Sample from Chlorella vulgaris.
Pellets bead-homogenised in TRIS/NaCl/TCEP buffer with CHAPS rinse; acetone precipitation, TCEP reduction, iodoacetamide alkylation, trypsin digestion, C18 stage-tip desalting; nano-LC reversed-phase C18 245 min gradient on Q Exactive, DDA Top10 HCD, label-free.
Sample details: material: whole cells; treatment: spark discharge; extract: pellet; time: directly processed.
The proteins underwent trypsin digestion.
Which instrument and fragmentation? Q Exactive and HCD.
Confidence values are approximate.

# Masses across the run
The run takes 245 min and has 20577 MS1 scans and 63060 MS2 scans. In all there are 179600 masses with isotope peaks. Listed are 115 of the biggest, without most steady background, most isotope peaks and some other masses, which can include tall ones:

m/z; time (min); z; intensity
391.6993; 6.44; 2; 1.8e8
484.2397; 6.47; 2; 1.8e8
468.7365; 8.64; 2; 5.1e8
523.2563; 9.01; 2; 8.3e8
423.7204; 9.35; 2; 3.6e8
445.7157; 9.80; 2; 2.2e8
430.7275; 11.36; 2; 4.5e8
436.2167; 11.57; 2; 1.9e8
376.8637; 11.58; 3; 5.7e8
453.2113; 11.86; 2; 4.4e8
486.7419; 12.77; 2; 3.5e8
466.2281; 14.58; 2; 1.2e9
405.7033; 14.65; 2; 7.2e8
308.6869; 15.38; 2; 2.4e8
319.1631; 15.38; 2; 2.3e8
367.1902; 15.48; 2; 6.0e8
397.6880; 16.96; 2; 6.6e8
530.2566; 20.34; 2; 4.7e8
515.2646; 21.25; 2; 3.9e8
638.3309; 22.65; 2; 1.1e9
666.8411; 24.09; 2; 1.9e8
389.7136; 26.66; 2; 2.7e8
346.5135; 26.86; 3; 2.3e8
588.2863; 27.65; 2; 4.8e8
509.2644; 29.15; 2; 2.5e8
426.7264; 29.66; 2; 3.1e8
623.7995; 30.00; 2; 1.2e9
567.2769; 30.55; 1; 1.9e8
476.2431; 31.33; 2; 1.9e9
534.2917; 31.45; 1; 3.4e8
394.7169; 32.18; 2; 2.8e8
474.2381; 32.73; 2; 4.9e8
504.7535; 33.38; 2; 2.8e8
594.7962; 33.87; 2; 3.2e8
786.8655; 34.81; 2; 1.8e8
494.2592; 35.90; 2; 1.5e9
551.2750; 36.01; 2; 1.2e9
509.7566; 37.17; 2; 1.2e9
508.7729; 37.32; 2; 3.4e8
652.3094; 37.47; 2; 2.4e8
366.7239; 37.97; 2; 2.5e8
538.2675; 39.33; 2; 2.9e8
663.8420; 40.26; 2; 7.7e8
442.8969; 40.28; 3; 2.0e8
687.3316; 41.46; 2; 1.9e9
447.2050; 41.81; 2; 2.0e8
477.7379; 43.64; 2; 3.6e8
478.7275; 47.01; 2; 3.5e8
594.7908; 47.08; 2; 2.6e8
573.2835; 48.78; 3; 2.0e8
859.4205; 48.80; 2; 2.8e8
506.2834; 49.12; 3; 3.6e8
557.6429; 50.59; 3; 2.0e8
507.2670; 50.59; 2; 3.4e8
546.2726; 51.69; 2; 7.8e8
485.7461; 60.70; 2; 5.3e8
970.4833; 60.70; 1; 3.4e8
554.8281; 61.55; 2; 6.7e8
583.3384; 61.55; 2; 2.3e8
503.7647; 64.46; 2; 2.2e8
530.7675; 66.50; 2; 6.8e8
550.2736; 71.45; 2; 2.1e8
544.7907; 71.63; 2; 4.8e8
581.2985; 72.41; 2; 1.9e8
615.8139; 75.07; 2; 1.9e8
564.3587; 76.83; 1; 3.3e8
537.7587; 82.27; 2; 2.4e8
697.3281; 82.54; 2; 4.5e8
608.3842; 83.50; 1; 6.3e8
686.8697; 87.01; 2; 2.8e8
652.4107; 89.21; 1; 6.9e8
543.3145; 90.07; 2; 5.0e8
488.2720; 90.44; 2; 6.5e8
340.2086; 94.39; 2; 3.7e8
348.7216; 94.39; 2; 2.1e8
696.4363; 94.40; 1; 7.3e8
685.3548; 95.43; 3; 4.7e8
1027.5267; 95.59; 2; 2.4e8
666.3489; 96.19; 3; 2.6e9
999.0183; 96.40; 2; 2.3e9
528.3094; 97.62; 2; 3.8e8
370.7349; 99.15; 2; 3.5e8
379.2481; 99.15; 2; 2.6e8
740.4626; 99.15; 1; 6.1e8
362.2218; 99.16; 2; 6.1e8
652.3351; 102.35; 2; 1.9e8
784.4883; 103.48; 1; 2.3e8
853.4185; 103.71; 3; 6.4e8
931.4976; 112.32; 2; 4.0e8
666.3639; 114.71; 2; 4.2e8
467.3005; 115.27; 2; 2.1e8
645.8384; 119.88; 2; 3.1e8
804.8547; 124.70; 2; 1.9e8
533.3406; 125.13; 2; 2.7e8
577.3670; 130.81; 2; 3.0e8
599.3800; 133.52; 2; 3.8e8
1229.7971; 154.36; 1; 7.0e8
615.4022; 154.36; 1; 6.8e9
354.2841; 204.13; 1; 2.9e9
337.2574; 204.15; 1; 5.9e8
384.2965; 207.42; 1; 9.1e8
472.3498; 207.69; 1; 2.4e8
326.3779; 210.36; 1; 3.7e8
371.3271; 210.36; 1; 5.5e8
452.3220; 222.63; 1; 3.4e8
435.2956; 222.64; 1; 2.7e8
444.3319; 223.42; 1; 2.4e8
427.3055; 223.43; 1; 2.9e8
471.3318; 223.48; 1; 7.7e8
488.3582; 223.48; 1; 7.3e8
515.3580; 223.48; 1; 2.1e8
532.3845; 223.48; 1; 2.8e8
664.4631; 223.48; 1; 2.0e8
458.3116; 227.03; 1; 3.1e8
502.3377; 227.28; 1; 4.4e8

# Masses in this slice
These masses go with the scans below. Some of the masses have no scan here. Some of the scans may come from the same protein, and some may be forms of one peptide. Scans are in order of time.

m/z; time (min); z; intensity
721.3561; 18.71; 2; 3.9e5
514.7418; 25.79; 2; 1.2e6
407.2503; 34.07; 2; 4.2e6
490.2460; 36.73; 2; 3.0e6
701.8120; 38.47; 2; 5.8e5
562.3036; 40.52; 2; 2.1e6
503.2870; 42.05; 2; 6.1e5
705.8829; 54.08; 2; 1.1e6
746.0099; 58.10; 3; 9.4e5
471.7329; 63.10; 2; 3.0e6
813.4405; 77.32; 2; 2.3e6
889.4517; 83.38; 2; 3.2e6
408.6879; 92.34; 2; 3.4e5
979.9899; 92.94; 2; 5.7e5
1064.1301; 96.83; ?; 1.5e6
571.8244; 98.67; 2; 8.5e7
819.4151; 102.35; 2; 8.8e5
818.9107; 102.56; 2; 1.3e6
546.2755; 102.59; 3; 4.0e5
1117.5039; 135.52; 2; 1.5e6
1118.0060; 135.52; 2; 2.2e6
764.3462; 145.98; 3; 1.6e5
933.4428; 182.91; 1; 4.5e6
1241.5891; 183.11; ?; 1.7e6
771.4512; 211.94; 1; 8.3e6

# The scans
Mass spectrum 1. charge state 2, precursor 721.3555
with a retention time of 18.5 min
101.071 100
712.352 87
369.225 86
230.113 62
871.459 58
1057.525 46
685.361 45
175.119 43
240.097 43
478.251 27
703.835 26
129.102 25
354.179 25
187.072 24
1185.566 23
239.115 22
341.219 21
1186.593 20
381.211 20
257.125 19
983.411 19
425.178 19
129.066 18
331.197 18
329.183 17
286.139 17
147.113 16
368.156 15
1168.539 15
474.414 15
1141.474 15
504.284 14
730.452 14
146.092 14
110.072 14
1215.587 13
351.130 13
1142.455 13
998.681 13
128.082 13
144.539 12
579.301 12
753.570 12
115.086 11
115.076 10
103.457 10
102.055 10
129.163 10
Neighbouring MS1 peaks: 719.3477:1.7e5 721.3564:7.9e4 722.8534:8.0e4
Match: QQQGESVTSQPPR
How sure: 90%
Other candidates: n/a
Marked peaks:
mz,ion
101.071,a(1)
102.055,imm(E)
175.119,y(1)
187.072,int GE
239.115,b(2)-H2O
240.097,b(2)-NH3
257.125,b(2)
368.156,b(3)-NH3
369.225,y(3)
425.178,b(4)-NH3
685.361,y(6)
712.352,prec-H2O++
871.459,y(8)
1057.525,y(10)

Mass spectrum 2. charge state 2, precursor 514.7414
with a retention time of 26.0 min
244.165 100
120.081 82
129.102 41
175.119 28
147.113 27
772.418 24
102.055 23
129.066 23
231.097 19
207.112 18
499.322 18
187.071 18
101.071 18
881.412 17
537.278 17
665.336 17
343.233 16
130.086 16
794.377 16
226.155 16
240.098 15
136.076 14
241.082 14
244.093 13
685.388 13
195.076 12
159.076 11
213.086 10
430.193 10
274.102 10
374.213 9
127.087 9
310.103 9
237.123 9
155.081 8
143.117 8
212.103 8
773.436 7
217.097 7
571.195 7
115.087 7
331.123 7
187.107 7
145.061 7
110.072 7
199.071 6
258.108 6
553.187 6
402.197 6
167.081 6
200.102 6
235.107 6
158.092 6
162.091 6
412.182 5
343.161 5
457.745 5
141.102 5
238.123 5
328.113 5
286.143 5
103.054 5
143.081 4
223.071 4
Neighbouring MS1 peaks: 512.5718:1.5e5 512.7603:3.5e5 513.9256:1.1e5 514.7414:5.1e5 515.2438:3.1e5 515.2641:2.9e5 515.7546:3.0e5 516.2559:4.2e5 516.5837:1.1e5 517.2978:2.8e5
Match: FSEQYAQR
How sure: 95%
Other candidates: n/a
Marked peaks:
mz,ion
101.071,imm(Q)
102.055,imm(E)
120.081,imm(F)
136.076,imm(Y)
158.092,y(1)-NH3
175.119,y(1)
207.112,a(2)
217.097,b(2)-H2O
235.107,b(2)
374.213,y(3)
537.278,y(4)
665.336,y(5)
794.377,y(6)
881.412,y(7)
Probably co-isolated: EQSGEGVVPK [z=2] - y(1) 147.113, y(2) 244.165, b(2) 258.108, y(3) 343.233, y(5) 499.322, y(7) 685.388, y(8) 772.418

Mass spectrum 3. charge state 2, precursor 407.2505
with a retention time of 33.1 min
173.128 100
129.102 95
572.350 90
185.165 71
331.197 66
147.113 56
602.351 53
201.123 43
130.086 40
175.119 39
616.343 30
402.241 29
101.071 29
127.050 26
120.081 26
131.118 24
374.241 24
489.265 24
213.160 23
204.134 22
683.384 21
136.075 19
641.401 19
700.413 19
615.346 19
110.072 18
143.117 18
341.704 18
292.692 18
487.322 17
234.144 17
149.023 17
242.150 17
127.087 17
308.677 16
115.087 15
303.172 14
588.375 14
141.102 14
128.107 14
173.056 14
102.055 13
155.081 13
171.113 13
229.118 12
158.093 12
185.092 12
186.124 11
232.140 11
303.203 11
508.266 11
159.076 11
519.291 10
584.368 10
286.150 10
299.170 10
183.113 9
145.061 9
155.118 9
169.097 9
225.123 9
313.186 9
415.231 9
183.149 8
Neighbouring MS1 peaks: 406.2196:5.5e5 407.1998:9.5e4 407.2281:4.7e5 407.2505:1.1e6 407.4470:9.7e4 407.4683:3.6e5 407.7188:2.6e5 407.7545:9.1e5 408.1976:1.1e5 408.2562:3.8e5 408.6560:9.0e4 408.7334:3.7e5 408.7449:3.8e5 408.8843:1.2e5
Match: IQGLVAGR
How sure: 99%
Other candidates: n/a
Marked peaks:
mz,ion
101.071,imm(Q)
158.093,y(1)-NH3
175.119,y(1)
225.123,b(2)-NH3
232.140,y(2)
242.150,b(2)
286.150,y(3)-NH3
299.170,b(3)
303.172,y(3)
402.241,y(4)
572.350,y(6)
683.384,y(7)-NH3
700.413,y(7)

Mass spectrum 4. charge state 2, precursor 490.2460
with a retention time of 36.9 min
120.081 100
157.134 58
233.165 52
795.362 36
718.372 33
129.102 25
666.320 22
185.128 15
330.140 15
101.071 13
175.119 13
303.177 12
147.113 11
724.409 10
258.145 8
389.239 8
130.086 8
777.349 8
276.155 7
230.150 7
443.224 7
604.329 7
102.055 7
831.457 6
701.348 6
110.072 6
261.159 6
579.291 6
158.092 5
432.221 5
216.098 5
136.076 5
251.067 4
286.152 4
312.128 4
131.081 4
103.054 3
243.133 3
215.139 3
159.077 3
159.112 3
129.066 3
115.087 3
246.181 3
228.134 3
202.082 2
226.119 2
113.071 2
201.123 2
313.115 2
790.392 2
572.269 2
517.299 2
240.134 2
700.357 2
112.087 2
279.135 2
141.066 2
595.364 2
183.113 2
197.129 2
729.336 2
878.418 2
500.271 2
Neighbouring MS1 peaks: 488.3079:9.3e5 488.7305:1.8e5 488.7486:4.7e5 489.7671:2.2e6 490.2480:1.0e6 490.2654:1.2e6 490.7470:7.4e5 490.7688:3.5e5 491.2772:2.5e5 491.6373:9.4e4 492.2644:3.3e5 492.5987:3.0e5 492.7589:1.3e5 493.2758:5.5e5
Match: AIESFEQR
How sure: 99%
Other candidates: n/a
Marked peaks:
mz,ion
101.071,imm(Q)
102.055,imm(E)
112.087,imm(R-NH3)
120.081,imm(F)
157.134,a(2)
158.092,y(1)-NH3
175.119,y(1)
185.128,b(2)
215.139,int IE-CO
243.133,int IE
286.152,y(2)-NH3
303.177,y(2)
432.221,y(3)
579.291,y(4)
666.320,y(5)
777.349,y(6)-H2O
795.362,y(6)

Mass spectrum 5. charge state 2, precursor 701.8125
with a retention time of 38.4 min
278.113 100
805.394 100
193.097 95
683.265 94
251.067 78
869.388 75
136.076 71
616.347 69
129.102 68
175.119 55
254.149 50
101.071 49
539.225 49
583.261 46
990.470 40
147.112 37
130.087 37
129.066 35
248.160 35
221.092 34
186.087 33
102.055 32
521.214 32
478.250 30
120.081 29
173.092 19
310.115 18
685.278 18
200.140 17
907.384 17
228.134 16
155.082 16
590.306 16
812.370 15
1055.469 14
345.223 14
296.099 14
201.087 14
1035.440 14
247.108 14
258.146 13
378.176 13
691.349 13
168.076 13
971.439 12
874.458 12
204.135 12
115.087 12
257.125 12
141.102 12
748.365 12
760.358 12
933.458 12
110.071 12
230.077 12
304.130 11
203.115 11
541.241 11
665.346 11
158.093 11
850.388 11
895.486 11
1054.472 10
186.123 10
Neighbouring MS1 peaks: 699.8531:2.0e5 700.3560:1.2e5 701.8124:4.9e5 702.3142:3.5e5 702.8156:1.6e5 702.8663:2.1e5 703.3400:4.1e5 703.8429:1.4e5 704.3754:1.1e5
Match: GYGAGQGGTAGFGM(ox)R
How sure: 95%
Other candidates: n/a
Marked peaks:
mz,ion
101.071,imm(Q)
120.081,imm(F)
136.076,imm(Y)
158.093,y(1)-NH3
175.119,y(1)
186.087,int GAG
193.097,a(2)
221.092,b(2)
257.125,int AGQ
278.113,b(3)
378.176,y(7)++
583.261,y(5)
590.306,y(6)-CH4SO
691.349,y(7)-CH4SO
805.394,y(9)-CH4SO
812.370,y(8)
869.388,y(9)
990.470,y(11)-CH4SO
1054.472,y(11)

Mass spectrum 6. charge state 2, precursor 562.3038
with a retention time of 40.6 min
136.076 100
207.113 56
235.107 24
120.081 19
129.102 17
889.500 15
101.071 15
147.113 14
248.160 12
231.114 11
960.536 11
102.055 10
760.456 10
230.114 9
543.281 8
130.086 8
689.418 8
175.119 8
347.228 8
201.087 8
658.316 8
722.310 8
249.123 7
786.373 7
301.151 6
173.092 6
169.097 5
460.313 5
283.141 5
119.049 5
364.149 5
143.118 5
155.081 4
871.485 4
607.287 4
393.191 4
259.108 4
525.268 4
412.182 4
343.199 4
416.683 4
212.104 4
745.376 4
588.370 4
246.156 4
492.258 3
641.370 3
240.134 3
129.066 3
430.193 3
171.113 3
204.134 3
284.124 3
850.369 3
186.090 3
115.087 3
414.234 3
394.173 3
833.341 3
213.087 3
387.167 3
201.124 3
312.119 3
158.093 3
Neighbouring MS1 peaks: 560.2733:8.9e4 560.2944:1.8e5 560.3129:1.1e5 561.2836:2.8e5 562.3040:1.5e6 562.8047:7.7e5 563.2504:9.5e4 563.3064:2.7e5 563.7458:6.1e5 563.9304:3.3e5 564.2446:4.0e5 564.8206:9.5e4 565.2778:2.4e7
Match: YAEATQIVTK
How sure: 99%
Other candidates: n/a
Marked peaks:
mz,ion
101.071,imm(Q)
102.055,imm(E)
129.102,y(1)-H2O
130.086,y(1)-NH3
136.076,imm(Y)
147.113,y(1)
155.081,int AT-H2O
173.092,int AT
201.087,int AE
201.124,int VT
207.113,a(2)
212.104,int TQ-H2O
230.114,int TQ
235.107,b(2)
248.160,y(2)
283.141,int ATQ-H2O
301.151,int ATQ
343.199,int TQI
347.228,y(3)
364.149,b(3)
414.234,int ATQI
430.193,int EATQ
460.313,y(4)
588.370,y(5)
689.418,y(6)
760.456,y(7)
871.485,y(8)-H2O
889.500,y(8)
960.536,y(9)

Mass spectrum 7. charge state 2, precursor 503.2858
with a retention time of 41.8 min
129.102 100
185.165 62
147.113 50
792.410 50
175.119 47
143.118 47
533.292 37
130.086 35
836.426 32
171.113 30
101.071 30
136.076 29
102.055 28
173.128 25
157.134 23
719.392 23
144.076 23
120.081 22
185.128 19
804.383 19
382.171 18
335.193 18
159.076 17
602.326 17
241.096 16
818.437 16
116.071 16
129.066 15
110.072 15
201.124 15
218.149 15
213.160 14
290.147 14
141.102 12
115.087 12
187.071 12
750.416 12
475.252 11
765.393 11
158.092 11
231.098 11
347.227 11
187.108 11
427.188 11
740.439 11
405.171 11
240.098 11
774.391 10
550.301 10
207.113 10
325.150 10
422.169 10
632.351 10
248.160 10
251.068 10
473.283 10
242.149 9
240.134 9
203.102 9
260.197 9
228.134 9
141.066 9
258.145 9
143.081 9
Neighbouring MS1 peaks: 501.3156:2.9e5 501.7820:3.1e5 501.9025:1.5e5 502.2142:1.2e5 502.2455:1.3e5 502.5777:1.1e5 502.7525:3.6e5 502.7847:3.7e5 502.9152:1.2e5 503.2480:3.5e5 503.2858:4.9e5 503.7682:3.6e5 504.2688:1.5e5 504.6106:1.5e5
Match: VLGTGELTSK picked at isotope +1
How sure: 35%
Other candidates: n/a
Marked peaks:
mz,ion
102.055,imm(E)
129.102,y(1)-H2O
130.086,y(1)-NH3
147.113,y(1)
185.165,a(2)
213.160,b(2)
335.193,y(3)
774.391,y(8)-H2O
792.410,y(8)

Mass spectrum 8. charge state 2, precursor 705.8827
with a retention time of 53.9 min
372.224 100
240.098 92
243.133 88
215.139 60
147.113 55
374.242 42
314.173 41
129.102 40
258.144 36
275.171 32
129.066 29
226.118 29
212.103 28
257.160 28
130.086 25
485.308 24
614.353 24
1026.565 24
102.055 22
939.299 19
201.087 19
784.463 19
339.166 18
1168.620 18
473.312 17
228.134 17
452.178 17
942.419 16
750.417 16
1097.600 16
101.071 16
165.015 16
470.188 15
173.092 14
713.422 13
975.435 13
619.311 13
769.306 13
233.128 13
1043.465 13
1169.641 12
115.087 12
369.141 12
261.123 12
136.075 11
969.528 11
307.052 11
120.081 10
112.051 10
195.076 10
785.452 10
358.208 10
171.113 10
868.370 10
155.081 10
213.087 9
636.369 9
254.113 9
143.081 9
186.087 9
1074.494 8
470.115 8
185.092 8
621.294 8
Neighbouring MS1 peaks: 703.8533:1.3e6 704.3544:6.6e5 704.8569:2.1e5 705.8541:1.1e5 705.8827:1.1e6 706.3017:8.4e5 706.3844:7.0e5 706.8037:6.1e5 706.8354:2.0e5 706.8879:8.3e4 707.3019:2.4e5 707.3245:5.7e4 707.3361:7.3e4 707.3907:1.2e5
Match: IEAAGGQAVELPQK
How sure: 99%
Other candidates: n/a
Marked peaks:
mz,ion
101.071,imm(Q)
102.055,imm(E)
115.087,int AA-CO
129.066,int AG
129.102,y(1)-H2O
130.086,y(1)-NH3
143.081,int AA
147.113,y(1)
171.113,int AV
173.092,int EA-CO
186.087,int GQ
201.087,int EA
215.139,a(2)
226.118,int PQ
243.133,b(2)
257.160,y(2)-H2O
258.144,y(2)-NH3
275.171,y(2)
314.173,b(3)
372.224,y(3)
485.308,y(4)
614.353,y(5)
713.422,y(6)
784.463,y(7)
969.528,y(9)
1026.565,y(10)
1097.600,y(11)
1168.620,y(12)

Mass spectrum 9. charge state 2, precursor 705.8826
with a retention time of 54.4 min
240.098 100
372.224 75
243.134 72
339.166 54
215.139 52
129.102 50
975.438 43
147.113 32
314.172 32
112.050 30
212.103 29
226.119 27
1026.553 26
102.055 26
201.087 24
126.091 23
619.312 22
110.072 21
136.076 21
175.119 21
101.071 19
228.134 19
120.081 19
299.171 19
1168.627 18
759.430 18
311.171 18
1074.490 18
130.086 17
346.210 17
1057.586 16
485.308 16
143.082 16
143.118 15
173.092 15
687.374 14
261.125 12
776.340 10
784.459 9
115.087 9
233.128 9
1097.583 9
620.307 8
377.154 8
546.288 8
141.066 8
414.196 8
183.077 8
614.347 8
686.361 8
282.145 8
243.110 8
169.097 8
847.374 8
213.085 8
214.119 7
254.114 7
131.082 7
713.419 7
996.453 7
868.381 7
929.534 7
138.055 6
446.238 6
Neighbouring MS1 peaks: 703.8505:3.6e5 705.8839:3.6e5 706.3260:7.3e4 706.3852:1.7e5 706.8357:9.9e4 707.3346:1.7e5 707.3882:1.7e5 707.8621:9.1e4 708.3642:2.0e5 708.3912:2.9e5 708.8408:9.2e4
The same precursor as scan 8. The peaks in common include scan 8's y(3), y(4), y(5), y(6), y(7), y(10), y(11) and y(12).
Match: IEAAGGQAVELPQK
How sure: 99%
Other candidates: n/a
Marked peaks:
mz,ion
101.071,imm(Q)
102.055,imm(E)
129.102,y(1)-H2O
130.086,y(1)-NH3
147.113,y(1)
215.139,a(2)
243.110,int GGQ
243.134,b(2)
299.171,int QAV
314.172,b(3)
372.224,y(3)
485.308,y(4)
614.347,y(5)
713.419,y(6)
784.459,y(7)
1026.553,y(10)
1097.583,y(11)
1168.627,y(12)

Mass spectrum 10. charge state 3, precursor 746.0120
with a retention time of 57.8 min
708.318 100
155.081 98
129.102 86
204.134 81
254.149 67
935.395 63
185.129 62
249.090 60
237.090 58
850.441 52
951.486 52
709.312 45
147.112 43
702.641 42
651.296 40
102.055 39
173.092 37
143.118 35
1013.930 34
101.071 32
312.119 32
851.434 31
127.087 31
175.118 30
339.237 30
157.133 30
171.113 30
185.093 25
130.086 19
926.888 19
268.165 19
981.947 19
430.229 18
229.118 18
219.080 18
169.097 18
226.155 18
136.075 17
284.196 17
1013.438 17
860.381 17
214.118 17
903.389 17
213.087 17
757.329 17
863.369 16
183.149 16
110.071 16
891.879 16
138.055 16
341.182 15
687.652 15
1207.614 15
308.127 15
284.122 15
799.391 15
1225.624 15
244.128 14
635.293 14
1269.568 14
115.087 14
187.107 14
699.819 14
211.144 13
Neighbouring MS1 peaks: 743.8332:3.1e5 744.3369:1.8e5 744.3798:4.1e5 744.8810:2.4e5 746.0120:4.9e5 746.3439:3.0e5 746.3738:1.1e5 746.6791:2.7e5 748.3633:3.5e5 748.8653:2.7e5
Match: IPGVSGPDDEGNM(ox)TYTRPEGK
How sure: 99%
Other candidates: n/a
Marked peaks:
mz,ion
102.055,imm(E)
129.102,y(1)-H2O
130.086,y(1)-NH3
136.075,imm(Y)
147.112,y(1)
183.149,a(2)
187.107,y(2)-NH3
204.134,y(2)
211.144,b(2)
244.128,int GVS
254.149,int PGV
268.165,b(3)
284.122,int PEG
341.182,int PGVS
430.229,y(4)
635.293,y(11)++
699.819,y(12)++
708.318,y(20)+++
757.329,y(13)++
850.441,y(7)
863.369,y(15)++
891.879,y(16)++
926.888,y(17)-NH3++
935.395,y(17)++
951.486,y(8)
1013.438,y(19)++
1269.568,y(11)

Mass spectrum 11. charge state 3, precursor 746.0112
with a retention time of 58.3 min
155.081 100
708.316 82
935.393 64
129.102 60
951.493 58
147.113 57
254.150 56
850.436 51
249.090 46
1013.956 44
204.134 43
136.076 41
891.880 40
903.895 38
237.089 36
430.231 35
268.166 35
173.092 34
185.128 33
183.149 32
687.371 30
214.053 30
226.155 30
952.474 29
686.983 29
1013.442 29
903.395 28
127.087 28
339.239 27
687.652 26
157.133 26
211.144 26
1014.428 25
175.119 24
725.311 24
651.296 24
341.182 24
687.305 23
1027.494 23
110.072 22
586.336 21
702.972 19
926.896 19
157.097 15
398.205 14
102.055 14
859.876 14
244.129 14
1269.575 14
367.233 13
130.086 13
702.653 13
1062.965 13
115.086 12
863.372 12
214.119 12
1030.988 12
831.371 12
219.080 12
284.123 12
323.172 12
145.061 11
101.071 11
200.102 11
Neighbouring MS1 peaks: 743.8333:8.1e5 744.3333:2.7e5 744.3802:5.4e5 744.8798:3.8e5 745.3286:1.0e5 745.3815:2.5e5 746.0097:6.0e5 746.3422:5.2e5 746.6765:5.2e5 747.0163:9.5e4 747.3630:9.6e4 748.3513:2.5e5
The same precursor as scan 10. Shared peaks include that scan's y(7), y(8), y(11), y(15)++, y(16)++, y(17)++, y(19)++ and y(20)+++.
Match: IPGVSGPDDEGNM(ox)TYTRPEGK
How sure: 99%
Other candidates: n/a
Marked peaks:
mz,ion
102.055,imm(E)
129.102,y(1)-H2O
130.086,y(1)-NH3
136.076,imm(Y)
147.113,y(1)
183.149,a(2)
204.134,y(2)
211.144,b(2)
244.129,int GVS
254.150,int PGV
268.166,b(3)
284.123,int PEG
339.239,a(4)
341.182,int PGVS
367.233,b(4)
398.205,int PGVSG
430.231,y(4)
586.336,y(5)
687.371,y(6)
708.316,y(20)+++
831.371,y(15)-CH4SO++
850.436,y(7)
863.372,y(15)++
891.880,y(16)++
903.395,y(17)-CH4SO++
903.895,b(17)++
926.896,y(17)-NH3++
935.393,y(17)++
951.493,y(8)
1013.442,y(19)++
1269.575,y(11)

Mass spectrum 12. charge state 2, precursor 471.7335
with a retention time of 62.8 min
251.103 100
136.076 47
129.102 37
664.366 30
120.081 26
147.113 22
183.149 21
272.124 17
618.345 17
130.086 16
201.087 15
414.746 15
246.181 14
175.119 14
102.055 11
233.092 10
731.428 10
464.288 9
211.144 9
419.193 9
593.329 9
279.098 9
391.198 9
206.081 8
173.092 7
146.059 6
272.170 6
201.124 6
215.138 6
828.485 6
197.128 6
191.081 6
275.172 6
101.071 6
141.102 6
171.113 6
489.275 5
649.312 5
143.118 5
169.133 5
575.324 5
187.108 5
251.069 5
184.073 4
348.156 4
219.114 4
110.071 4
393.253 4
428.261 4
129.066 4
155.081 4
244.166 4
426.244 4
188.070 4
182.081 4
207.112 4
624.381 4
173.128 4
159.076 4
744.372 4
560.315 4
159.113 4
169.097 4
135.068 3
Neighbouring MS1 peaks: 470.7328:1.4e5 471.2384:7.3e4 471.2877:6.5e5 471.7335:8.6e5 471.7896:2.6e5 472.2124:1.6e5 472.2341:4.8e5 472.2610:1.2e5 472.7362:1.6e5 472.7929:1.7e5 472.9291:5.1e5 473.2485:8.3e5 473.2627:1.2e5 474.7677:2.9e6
Match: DYAEAFVK
How sure: 95%
Other candidates: n/a
Marked peaks:
mz,ion
102.055,imm(E)
120.081,imm(F)
129.102,y(1)-H2O
130.086,y(1)-NH3
136.076,imm(Y)
147.113,y(1)
173.092,int AE-CO
201.087,int AE
219.114,int AF
246.181,y(2)
251.103,a(2)
272.124,int AEA
279.098,b(2)
348.156,int EAF
393.253,y(3)
419.193,int AEAF
464.288,y(4)
575.324,y(5)-H2O
593.329,y(5)
664.366,y(6)

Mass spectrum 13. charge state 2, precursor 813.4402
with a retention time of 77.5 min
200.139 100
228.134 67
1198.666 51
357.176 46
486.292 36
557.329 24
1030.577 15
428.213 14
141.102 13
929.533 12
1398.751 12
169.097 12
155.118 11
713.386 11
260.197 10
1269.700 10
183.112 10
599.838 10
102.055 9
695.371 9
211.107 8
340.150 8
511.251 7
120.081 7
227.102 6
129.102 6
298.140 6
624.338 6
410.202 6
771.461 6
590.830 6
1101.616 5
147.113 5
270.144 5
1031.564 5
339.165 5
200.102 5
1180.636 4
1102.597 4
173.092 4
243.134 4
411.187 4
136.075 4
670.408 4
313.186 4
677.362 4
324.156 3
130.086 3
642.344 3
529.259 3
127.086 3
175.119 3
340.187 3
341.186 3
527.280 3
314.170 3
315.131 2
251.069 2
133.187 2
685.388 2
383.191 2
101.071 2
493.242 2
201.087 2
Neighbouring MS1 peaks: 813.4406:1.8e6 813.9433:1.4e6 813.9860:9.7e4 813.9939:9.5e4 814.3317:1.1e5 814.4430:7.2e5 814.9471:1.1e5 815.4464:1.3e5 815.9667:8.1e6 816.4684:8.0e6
Match: NIEAPATGTTIAPELK
How sure: 99%
Other candidates: n/a
Marked peaks:
mz,ion
102.055,imm(E)
129.102,y(1)-H2O
130.086,y(1)-NH3
141.102,int AP-CO
147.113,y(1)
169.097,int AP
173.092,int AT
200.139,a(2)
201.087,int EA
211.107,b(2)-NH3
227.102,int PE
228.134,b(2)
243.134,int IE
260.197,y(2)
270.144,int PAT
298.140,int EAP
314.170,int IEA
339.165,b(3)-H2O
340.150,b(3)-NH3
340.187,int PEL
357.176,b(3)
410.202,b(4)-H2O
411.187,b(4)-NH3
428.213,b(4)
486.292,y(4)
529.259,int PATGTT
557.329,y(5)
590.830,y(12)-H2O++
599.838,y(12)++
670.408,y(6)
771.461,y(7)
929.533,y(9)
1030.577,y(10)
1101.616,y(11)
1198.666,y(12)
1269.700,y(13)
1398.751,y(14)

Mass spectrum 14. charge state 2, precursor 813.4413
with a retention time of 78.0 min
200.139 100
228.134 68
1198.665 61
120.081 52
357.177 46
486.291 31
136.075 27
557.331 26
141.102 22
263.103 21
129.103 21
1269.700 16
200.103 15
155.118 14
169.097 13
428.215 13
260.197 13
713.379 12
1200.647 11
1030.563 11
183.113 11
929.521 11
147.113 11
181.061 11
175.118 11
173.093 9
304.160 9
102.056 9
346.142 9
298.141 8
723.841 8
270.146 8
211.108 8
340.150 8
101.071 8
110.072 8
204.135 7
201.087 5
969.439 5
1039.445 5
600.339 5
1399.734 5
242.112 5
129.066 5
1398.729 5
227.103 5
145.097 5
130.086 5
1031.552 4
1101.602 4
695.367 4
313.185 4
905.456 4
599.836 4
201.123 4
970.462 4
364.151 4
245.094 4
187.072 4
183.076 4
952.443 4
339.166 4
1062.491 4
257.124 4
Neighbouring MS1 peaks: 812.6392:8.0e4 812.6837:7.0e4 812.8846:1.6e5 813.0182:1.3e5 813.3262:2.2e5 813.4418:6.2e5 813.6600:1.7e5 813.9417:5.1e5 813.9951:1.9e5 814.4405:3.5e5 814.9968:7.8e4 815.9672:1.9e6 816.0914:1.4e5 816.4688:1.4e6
Same precursor as scan 13. Shared peaks include scan 13's y(4), y(5), y(9), y(11), y(12), y(12)++, y(13) and y(14).
Match: NIEAPATGTTIAPELK
How sure: 99%
Other candidates: n/a
Marked peaks:
mz,ion
102.056,imm(E)
129.103,y(1)-H2O
130.086,y(1)-NH3
141.102,int AP-CO
145.097,int AT-CO
147.113,y(1)
169.097,int AP
173.093,int AT
183.076,int EA-H2O
200.139,a(2)
201.087,int EA
211.108,b(2)-NH3
227.103,int PE
228.134,b(2)
260.197,y(2)
270.146,int PAT
298.141,int EAP
339.166,b(3)-H2O
340.150,b(3)-NH3
357.177,b(3)
428.215,b(4)
486.291,y(4)
557.331,y(5)
599.836,y(12)++
600.339,y(12)++ 13C
929.521,y(9)
1101.602,y(11)
1198.665,y(12)
1269.700,y(13)
1398.729,y(14)
1399.734,y(14) 13C

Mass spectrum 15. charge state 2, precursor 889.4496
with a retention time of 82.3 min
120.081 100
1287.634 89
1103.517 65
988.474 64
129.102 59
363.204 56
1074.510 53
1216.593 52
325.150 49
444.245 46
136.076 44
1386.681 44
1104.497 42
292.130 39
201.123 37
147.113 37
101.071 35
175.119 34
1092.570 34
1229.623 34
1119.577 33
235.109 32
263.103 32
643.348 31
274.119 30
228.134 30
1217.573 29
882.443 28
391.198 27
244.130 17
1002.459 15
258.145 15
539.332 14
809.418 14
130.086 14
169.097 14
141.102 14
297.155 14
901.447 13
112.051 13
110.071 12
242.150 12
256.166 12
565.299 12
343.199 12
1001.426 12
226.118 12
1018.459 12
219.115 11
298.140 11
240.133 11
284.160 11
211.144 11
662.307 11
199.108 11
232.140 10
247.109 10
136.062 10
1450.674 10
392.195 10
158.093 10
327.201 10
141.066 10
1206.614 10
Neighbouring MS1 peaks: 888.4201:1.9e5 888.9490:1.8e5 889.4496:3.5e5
Match: FSGVVALDSGNSPSNLGR picked at isotope +1
How sure: 99%
Other candidates: n/a
Marked peaks:
mz,ion
120.081,imm(F)
158.093,y(1)-NH3
175.119,y(1)
226.118,int SGV-H2O
232.140,y(2)
235.109,b(2)
244.130,int SGV
256.166,int GVV
274.119,b(3)-H2O
292.130,b(3)
327.201,int GVVA
343.199,int SGVV
363.204,a(4)
391.198,b(4)
643.348,y(6)
901.447,y(9)
988.474,y(10)
1103.517,y(11)
1216.593,y(12)
1287.634,y(13)
1386.681,y(14)

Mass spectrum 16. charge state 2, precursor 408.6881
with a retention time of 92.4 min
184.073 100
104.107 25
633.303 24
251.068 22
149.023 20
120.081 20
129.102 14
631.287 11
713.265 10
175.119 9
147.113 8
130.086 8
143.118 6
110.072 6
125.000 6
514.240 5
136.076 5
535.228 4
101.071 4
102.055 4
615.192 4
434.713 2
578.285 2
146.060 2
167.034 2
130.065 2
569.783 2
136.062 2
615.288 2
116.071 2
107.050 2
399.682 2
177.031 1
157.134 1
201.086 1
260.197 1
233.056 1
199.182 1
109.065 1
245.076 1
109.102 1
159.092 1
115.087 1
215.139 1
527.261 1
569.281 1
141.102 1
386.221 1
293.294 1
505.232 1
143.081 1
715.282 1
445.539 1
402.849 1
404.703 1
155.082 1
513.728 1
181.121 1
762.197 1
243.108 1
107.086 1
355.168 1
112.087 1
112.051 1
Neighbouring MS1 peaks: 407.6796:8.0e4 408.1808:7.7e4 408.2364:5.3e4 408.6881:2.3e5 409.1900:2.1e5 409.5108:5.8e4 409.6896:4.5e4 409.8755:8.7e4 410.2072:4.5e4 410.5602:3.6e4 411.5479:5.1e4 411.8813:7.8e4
Match: not identified

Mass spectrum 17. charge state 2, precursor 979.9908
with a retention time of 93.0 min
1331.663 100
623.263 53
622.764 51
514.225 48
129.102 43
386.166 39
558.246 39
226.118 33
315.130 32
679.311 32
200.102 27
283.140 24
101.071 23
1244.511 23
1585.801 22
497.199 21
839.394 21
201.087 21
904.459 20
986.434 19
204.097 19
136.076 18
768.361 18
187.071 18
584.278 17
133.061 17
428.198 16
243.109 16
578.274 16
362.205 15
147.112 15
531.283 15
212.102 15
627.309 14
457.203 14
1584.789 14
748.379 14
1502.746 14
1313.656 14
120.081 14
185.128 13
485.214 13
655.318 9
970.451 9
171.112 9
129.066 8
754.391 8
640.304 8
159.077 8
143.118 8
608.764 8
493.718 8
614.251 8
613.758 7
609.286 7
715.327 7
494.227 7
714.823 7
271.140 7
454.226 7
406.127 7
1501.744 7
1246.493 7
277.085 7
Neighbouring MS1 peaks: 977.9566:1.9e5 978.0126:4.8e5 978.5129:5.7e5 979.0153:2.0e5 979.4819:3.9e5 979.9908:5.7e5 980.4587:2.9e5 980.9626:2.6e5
Match: DAQAAGIPAC(cam)VGVAVTDGTGK picked at isotope +1
How sure: 99%
Other candidates: n/a
Marked peaks:
mz,ion
101.071,imm(Q)
129.102,y(1)-H2O
147.112,y(1)
159.077,a(2)
187.071,b(2)
200.102,int AAG
271.140,int AQA
315.130,b(3)
362.205,y(4)
386.166,b(4)
428.198,int PAC(cam)V
457.203,b(5)
485.214,int PAC(cam)VG
497.199,b(6)-NH3
514.225,b(6)
578.274,y(6)
627.309,b(7)
748.379,y(8)
1313.656,y(14)-H2O
1331.663,y(14)

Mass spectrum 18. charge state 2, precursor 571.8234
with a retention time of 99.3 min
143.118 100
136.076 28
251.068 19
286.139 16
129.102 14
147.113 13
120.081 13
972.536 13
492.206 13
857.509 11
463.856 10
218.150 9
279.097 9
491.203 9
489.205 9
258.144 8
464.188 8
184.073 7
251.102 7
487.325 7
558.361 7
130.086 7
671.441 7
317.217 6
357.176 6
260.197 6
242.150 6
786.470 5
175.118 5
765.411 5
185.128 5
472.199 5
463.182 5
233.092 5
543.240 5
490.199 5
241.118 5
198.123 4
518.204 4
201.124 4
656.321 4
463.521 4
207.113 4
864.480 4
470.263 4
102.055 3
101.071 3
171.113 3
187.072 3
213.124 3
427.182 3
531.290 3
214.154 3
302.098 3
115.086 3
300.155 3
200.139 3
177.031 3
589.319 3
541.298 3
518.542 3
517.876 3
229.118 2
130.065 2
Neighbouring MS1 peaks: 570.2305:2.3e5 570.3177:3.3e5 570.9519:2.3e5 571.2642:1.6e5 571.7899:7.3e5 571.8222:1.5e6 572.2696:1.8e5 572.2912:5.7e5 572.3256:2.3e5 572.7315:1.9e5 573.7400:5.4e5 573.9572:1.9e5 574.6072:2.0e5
Match: none found

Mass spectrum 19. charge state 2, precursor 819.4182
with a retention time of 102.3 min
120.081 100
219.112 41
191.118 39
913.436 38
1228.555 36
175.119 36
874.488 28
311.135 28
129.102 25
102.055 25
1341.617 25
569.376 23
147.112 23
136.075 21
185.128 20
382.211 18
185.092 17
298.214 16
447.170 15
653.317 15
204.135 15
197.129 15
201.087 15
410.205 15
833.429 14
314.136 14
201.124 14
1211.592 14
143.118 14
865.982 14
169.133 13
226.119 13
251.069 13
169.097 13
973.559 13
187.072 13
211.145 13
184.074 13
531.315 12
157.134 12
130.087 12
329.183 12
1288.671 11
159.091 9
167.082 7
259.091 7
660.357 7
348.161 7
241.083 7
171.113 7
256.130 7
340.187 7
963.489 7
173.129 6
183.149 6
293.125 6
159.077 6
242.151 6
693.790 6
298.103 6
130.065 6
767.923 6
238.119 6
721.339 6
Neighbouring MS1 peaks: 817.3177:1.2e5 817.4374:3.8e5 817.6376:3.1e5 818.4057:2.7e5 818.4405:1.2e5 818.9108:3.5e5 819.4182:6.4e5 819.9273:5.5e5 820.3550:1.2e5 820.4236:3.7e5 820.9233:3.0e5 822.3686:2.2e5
Match: FAEGEEVTLEALEAK picked at isotope +2
How sure: 90%
Other candidates: n/a
Marked peaks:
mz,ion
102.055,imm(E)
120.081,imm(F)
129.102,y(1)-H2O
130.087,y(1)-NH3
147.112,y(1)
191.118,a(2)
201.124,y(2)-NH3
219.112,b(2)
329.183,y(3)-H2O
348.161,b(3)
531.315,y(5)
660.357,y(6)
874.488,y(8)
973.559,y(9)
1288.671,y(12)

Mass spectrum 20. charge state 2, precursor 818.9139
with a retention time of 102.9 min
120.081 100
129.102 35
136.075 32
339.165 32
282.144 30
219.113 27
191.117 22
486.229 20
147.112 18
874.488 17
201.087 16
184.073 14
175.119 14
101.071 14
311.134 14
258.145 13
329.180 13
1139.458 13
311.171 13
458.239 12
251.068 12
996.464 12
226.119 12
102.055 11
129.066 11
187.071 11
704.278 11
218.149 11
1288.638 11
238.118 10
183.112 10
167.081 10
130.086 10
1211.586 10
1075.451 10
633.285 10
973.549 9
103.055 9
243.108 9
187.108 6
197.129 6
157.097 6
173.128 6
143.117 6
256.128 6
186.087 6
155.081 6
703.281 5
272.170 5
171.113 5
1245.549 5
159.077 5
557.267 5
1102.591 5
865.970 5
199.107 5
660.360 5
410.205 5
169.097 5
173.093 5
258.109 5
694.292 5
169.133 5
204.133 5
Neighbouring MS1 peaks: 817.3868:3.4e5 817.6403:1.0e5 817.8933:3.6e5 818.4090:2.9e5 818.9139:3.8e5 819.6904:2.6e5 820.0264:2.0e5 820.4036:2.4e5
Match: FAEGEEVTLEALEAK picked at isotope +1
How sure: 99%
Other candidates: n/a
Marked peaks:
mz,ion
102.055,imm(E)
120.081,imm(F)
129.102,y(1)-H2O
130.086,y(1)-NH3
147.112,y(1)
191.117,a(2)
218.149,y(2)
219.113,b(2)
258.109,int AEG
329.180,y(3)-H2O
660.360,y(6)
874.488,y(8)
973.549,y(9)
1102.591,y(10)
1288.638,y(12)

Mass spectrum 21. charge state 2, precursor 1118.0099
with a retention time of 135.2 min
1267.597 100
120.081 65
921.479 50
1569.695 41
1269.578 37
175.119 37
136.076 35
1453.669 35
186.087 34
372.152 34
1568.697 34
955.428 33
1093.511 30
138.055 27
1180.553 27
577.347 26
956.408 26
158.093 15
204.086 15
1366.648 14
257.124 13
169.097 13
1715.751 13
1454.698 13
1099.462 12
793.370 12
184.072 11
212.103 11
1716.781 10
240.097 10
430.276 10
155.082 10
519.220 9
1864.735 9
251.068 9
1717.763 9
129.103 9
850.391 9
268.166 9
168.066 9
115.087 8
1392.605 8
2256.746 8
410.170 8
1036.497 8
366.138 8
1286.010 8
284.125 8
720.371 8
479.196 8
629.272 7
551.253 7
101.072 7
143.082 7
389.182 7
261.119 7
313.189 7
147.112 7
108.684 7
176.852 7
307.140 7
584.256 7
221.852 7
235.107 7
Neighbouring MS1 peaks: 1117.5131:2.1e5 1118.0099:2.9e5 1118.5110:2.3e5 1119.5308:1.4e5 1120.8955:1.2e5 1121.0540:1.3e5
Match: NAADFFDSVSSGDGSAEFAALR picked at isotope +1
How sure: 99%
Other candidates: n/a
Marked peaks:
mz,ion
115.087,int AA-CO
120.081,imm(F)
143.082,int AA
158.093,a(2)
175.119,y(1)
186.087,b(2)
240.097,b(3)-NH3
257.124,b(3)
372.152,b(4)
410.170,int DFF
430.276,y(4)
519.220,b(5)
577.347,y(5)
921.479,y(9)
1036.497,y(10)
1093.511,y(11)
1180.553,y(12)
1267.597,y(13)
1366.648,y(14)
1453.669,y(15)
1568.697,y(16)
1569.695,y(16) 13C

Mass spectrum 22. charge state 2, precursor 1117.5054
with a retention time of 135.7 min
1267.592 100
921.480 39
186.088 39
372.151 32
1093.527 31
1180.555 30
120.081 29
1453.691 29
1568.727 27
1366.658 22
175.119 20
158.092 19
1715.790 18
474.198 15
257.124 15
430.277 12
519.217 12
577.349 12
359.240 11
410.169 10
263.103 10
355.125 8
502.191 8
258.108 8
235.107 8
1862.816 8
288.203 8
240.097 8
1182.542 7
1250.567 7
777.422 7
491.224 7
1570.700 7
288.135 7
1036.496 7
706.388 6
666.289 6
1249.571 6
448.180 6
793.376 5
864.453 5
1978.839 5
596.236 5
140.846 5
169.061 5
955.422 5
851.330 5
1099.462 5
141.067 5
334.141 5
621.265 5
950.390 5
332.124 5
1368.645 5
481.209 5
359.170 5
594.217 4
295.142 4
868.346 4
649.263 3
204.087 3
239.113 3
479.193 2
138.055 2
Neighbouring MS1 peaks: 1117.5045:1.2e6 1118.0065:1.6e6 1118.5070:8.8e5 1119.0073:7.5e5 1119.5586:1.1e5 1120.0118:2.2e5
Match: NAADFFDSVSSGDGSAEFAALR
How sure: 99%
Other candidates: n/a
Marked peaks:
mz,ion
120.081,imm(F)
158.092,a(2)
169.061,b(2)-NH3
175.119,y(1)
186.088,b(2)
235.107,int DF-CO
239.113,b(3)-H2O
240.097,b(3)-NH3
257.124,b(3)
258.108,int AAD
263.103,int DF
288.203,y(2)
295.142,int FF
334.141,int ADF
355.125,b(4)-NH3
359.240,y(3)
372.151,b(4)
410.169,int DFF
430.277,y(4)
481.209,int ADFF
491.224,a(5)
502.191,b(5)-NH3
519.217,b(5)
577.349,y(5)
649.263,b(6)-NH3
666.289,b(6)
706.388,y(6)
777.422,y(7)
864.453,y(8)
868.346,b(8)
921.480,y(9)
950.390,b(9)-NH3
1036.496,y(10)
1093.527,y(11)
1180.555,y(12)
1249.571,y(13)-H2O
1250.567,y(13)-NH3
1267.592,y(13)
1366.658,y(14)
1453.691,y(15)
1568.727,y(16)
1715.790,y(17)

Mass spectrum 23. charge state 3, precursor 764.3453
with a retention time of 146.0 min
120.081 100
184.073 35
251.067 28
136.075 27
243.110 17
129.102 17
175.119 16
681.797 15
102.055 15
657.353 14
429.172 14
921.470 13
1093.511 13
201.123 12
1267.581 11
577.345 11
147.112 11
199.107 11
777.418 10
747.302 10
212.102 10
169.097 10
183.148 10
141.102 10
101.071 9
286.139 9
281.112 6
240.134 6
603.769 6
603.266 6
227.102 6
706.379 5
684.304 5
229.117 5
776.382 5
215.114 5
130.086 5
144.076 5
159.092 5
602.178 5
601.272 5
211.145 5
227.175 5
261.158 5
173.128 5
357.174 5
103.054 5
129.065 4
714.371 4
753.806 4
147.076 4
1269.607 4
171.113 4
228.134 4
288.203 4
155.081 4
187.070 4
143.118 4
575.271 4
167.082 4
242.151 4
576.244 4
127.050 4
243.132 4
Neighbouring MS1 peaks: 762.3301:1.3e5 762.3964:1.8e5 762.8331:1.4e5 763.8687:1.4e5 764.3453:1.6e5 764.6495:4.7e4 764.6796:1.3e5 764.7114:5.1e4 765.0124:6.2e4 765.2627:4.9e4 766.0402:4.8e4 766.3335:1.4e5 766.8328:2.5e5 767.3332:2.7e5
Against scan 22, this peptide measures about 57.02 Da heavier. Shared peaks include that scan's y(1), y(2), y(5), y(6), y(7), y(9), y(11) and y(13). Shifted by that mass: that scan's b(2) to 243.110, b(4) to 429.172, b(5) to 576.244.
Match: (cam)-NAADFFDSVSSGDGSAEFAALR
How sure: 70%
Other candidates: n/a
Marked peaks:
mz,ion
102.055,imm(E)
120.081,imm(F)
144.076,a(1)
175.119,y(1)
215.114,a(2)
243.110,b(2)
288.203,y(2)
429.172,b(4)
576.244,b(5)
577.345,y(5)
706.379,y(6)
777.418,y(7)
921.470,y(9)
1093.511,y(11)
1267.581,y(13)

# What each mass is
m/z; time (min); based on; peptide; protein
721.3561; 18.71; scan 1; QQQGESVTSQPPR; DUF3054 domain-containing protein (A0A9D4Z2G1)
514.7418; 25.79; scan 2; FSEQYAQR; Ferredoxin-thioredoxin reductase catalytic chain, chloroplastic (A0A9D4TVY9)
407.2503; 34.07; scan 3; IQGLVAGR; PsbP C-terminal domain-containing protein (A0A9D4YWL4)
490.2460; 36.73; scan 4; AIESFEQR; Apple domain-containing protein (A0A9D4TG01)
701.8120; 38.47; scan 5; GYGAGQGGTAGFGM(ox)R; Large ribosomal subunit protein uL15/eL18 domain-containing protein (A0A9D4TUH4)
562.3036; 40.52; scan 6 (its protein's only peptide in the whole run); YAEATQIVTK; Mitochondrial import inner membrane translocase subunit (A0A9D4TG16) (rests on one peptide)
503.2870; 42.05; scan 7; VLGTGELTSK picked at isotope +1 (only a guess); Large ribosomal subunit protein uL15/eL18 domain-containing protein (A0A9D4TUH4), if the peptide is right
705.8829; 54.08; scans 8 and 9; IEAAGGQAVELPQK; Large ribosomal subunit protein uL15/eL18 domain-containing protein (A0A9D4TUH4)
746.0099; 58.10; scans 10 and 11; IPGVSGPDDEGNM(ox)TYTRPEGK; PsbP C-terminal domain-containing protein (A0A9D4YWL4)
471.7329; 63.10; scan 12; DYAEAFVK; Apple domain-containing protein (A0A9D4TG01)
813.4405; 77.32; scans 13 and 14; NIEAPATGTTIAPELK; Ferredoxin-thioredoxin reductase catalytic chain, chloroplastic (A0A9D4TVY9)
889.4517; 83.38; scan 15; FSGVVALDSGNSPSNLGR picked at isotope +1; DUF3054 domain-containing protein (A0A9D4Z2G1)
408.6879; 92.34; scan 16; unknown; -
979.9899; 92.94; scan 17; DAQAAGIPAC(cam)VGVAVTDGTGK picked at isotope +1; Apple domain-containing protein (A0A9D4TG01)
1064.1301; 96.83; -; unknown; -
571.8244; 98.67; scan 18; unknown; -
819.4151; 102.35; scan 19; FAEGEEVTLEALEAK picked at isotope +2; Large ribosomal subunit protein uL15/eL18 domain-containing protein (A0A9D4TUH4)
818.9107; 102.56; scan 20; FAEGEEVTLEALEAK picked at isotope +1; Large ribosomal subunit protein uL15/eL18 domain-containing protein (A0A9D4TUH4)
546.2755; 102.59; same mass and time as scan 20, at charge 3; FAEGEEVTLEALEAK picked at isotope +1; Large ribosomal subunit protein uL15/eL18 domain-containing protein (A0A9D4TUH4)
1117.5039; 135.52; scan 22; NAADFFDSVSSGDGSAEFAALR; Apple domain-containing protein (A0A9D4TG01)
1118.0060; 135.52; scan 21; NAADFFDSVSSGDGSAEFAALR picked at isotope +1; Apple domain-containing protein (A0A9D4TG01)
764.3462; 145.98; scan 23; (cam)-NAADFFDSVSSGDGSAEFAALR (uncertain); Apple domain-containing protein (A0A9D4TG01), if the peptide is right
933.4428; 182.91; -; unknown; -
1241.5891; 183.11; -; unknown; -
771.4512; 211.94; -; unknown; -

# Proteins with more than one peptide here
- Scans 1 and 15: 2 peptides of DUF3054 domain-containing protein (D9Q98_001252, A0A9D4Z2G1). These scans cover residues 38-50 and 80-97 of its 253 residues.
- Scans 2, 13 and 14: 2 peptides of Ferredoxin-thioredoxin reductase catalytic chain, chloroplastic (D9Q98_001978, A0A9D4TVY9). These scans cover residues 33-48 and 56-63 of its 155 residues.
- Scans 3, 10 and 11: 2 peptides of PsbP C-terminal domain-containing protein (D9Q98_005030, A0A9D4YWL4). These scans cover residues 69-97 of its 261 residues.
- Scans 4, 12, 17, 21 and 22: 4 peptides of Apple domain-containing protein (D9Q98_008140, A0A9D4TG01). These scans cover residues 196-203, 360-381 and 419-447 of its 456 residues. Scan 23 may belong here too.
- Scans 5, 8, 9, 19 and 20: 3 peptides of Large ribosomal subunit protein uL15/eL18 domain-containing protein (D9Q98_002976, A0A9D4TUH4). These scans cover residues 73-87, 140-154 and 195-208 of its 226 residues. Scan 7 may belong here too.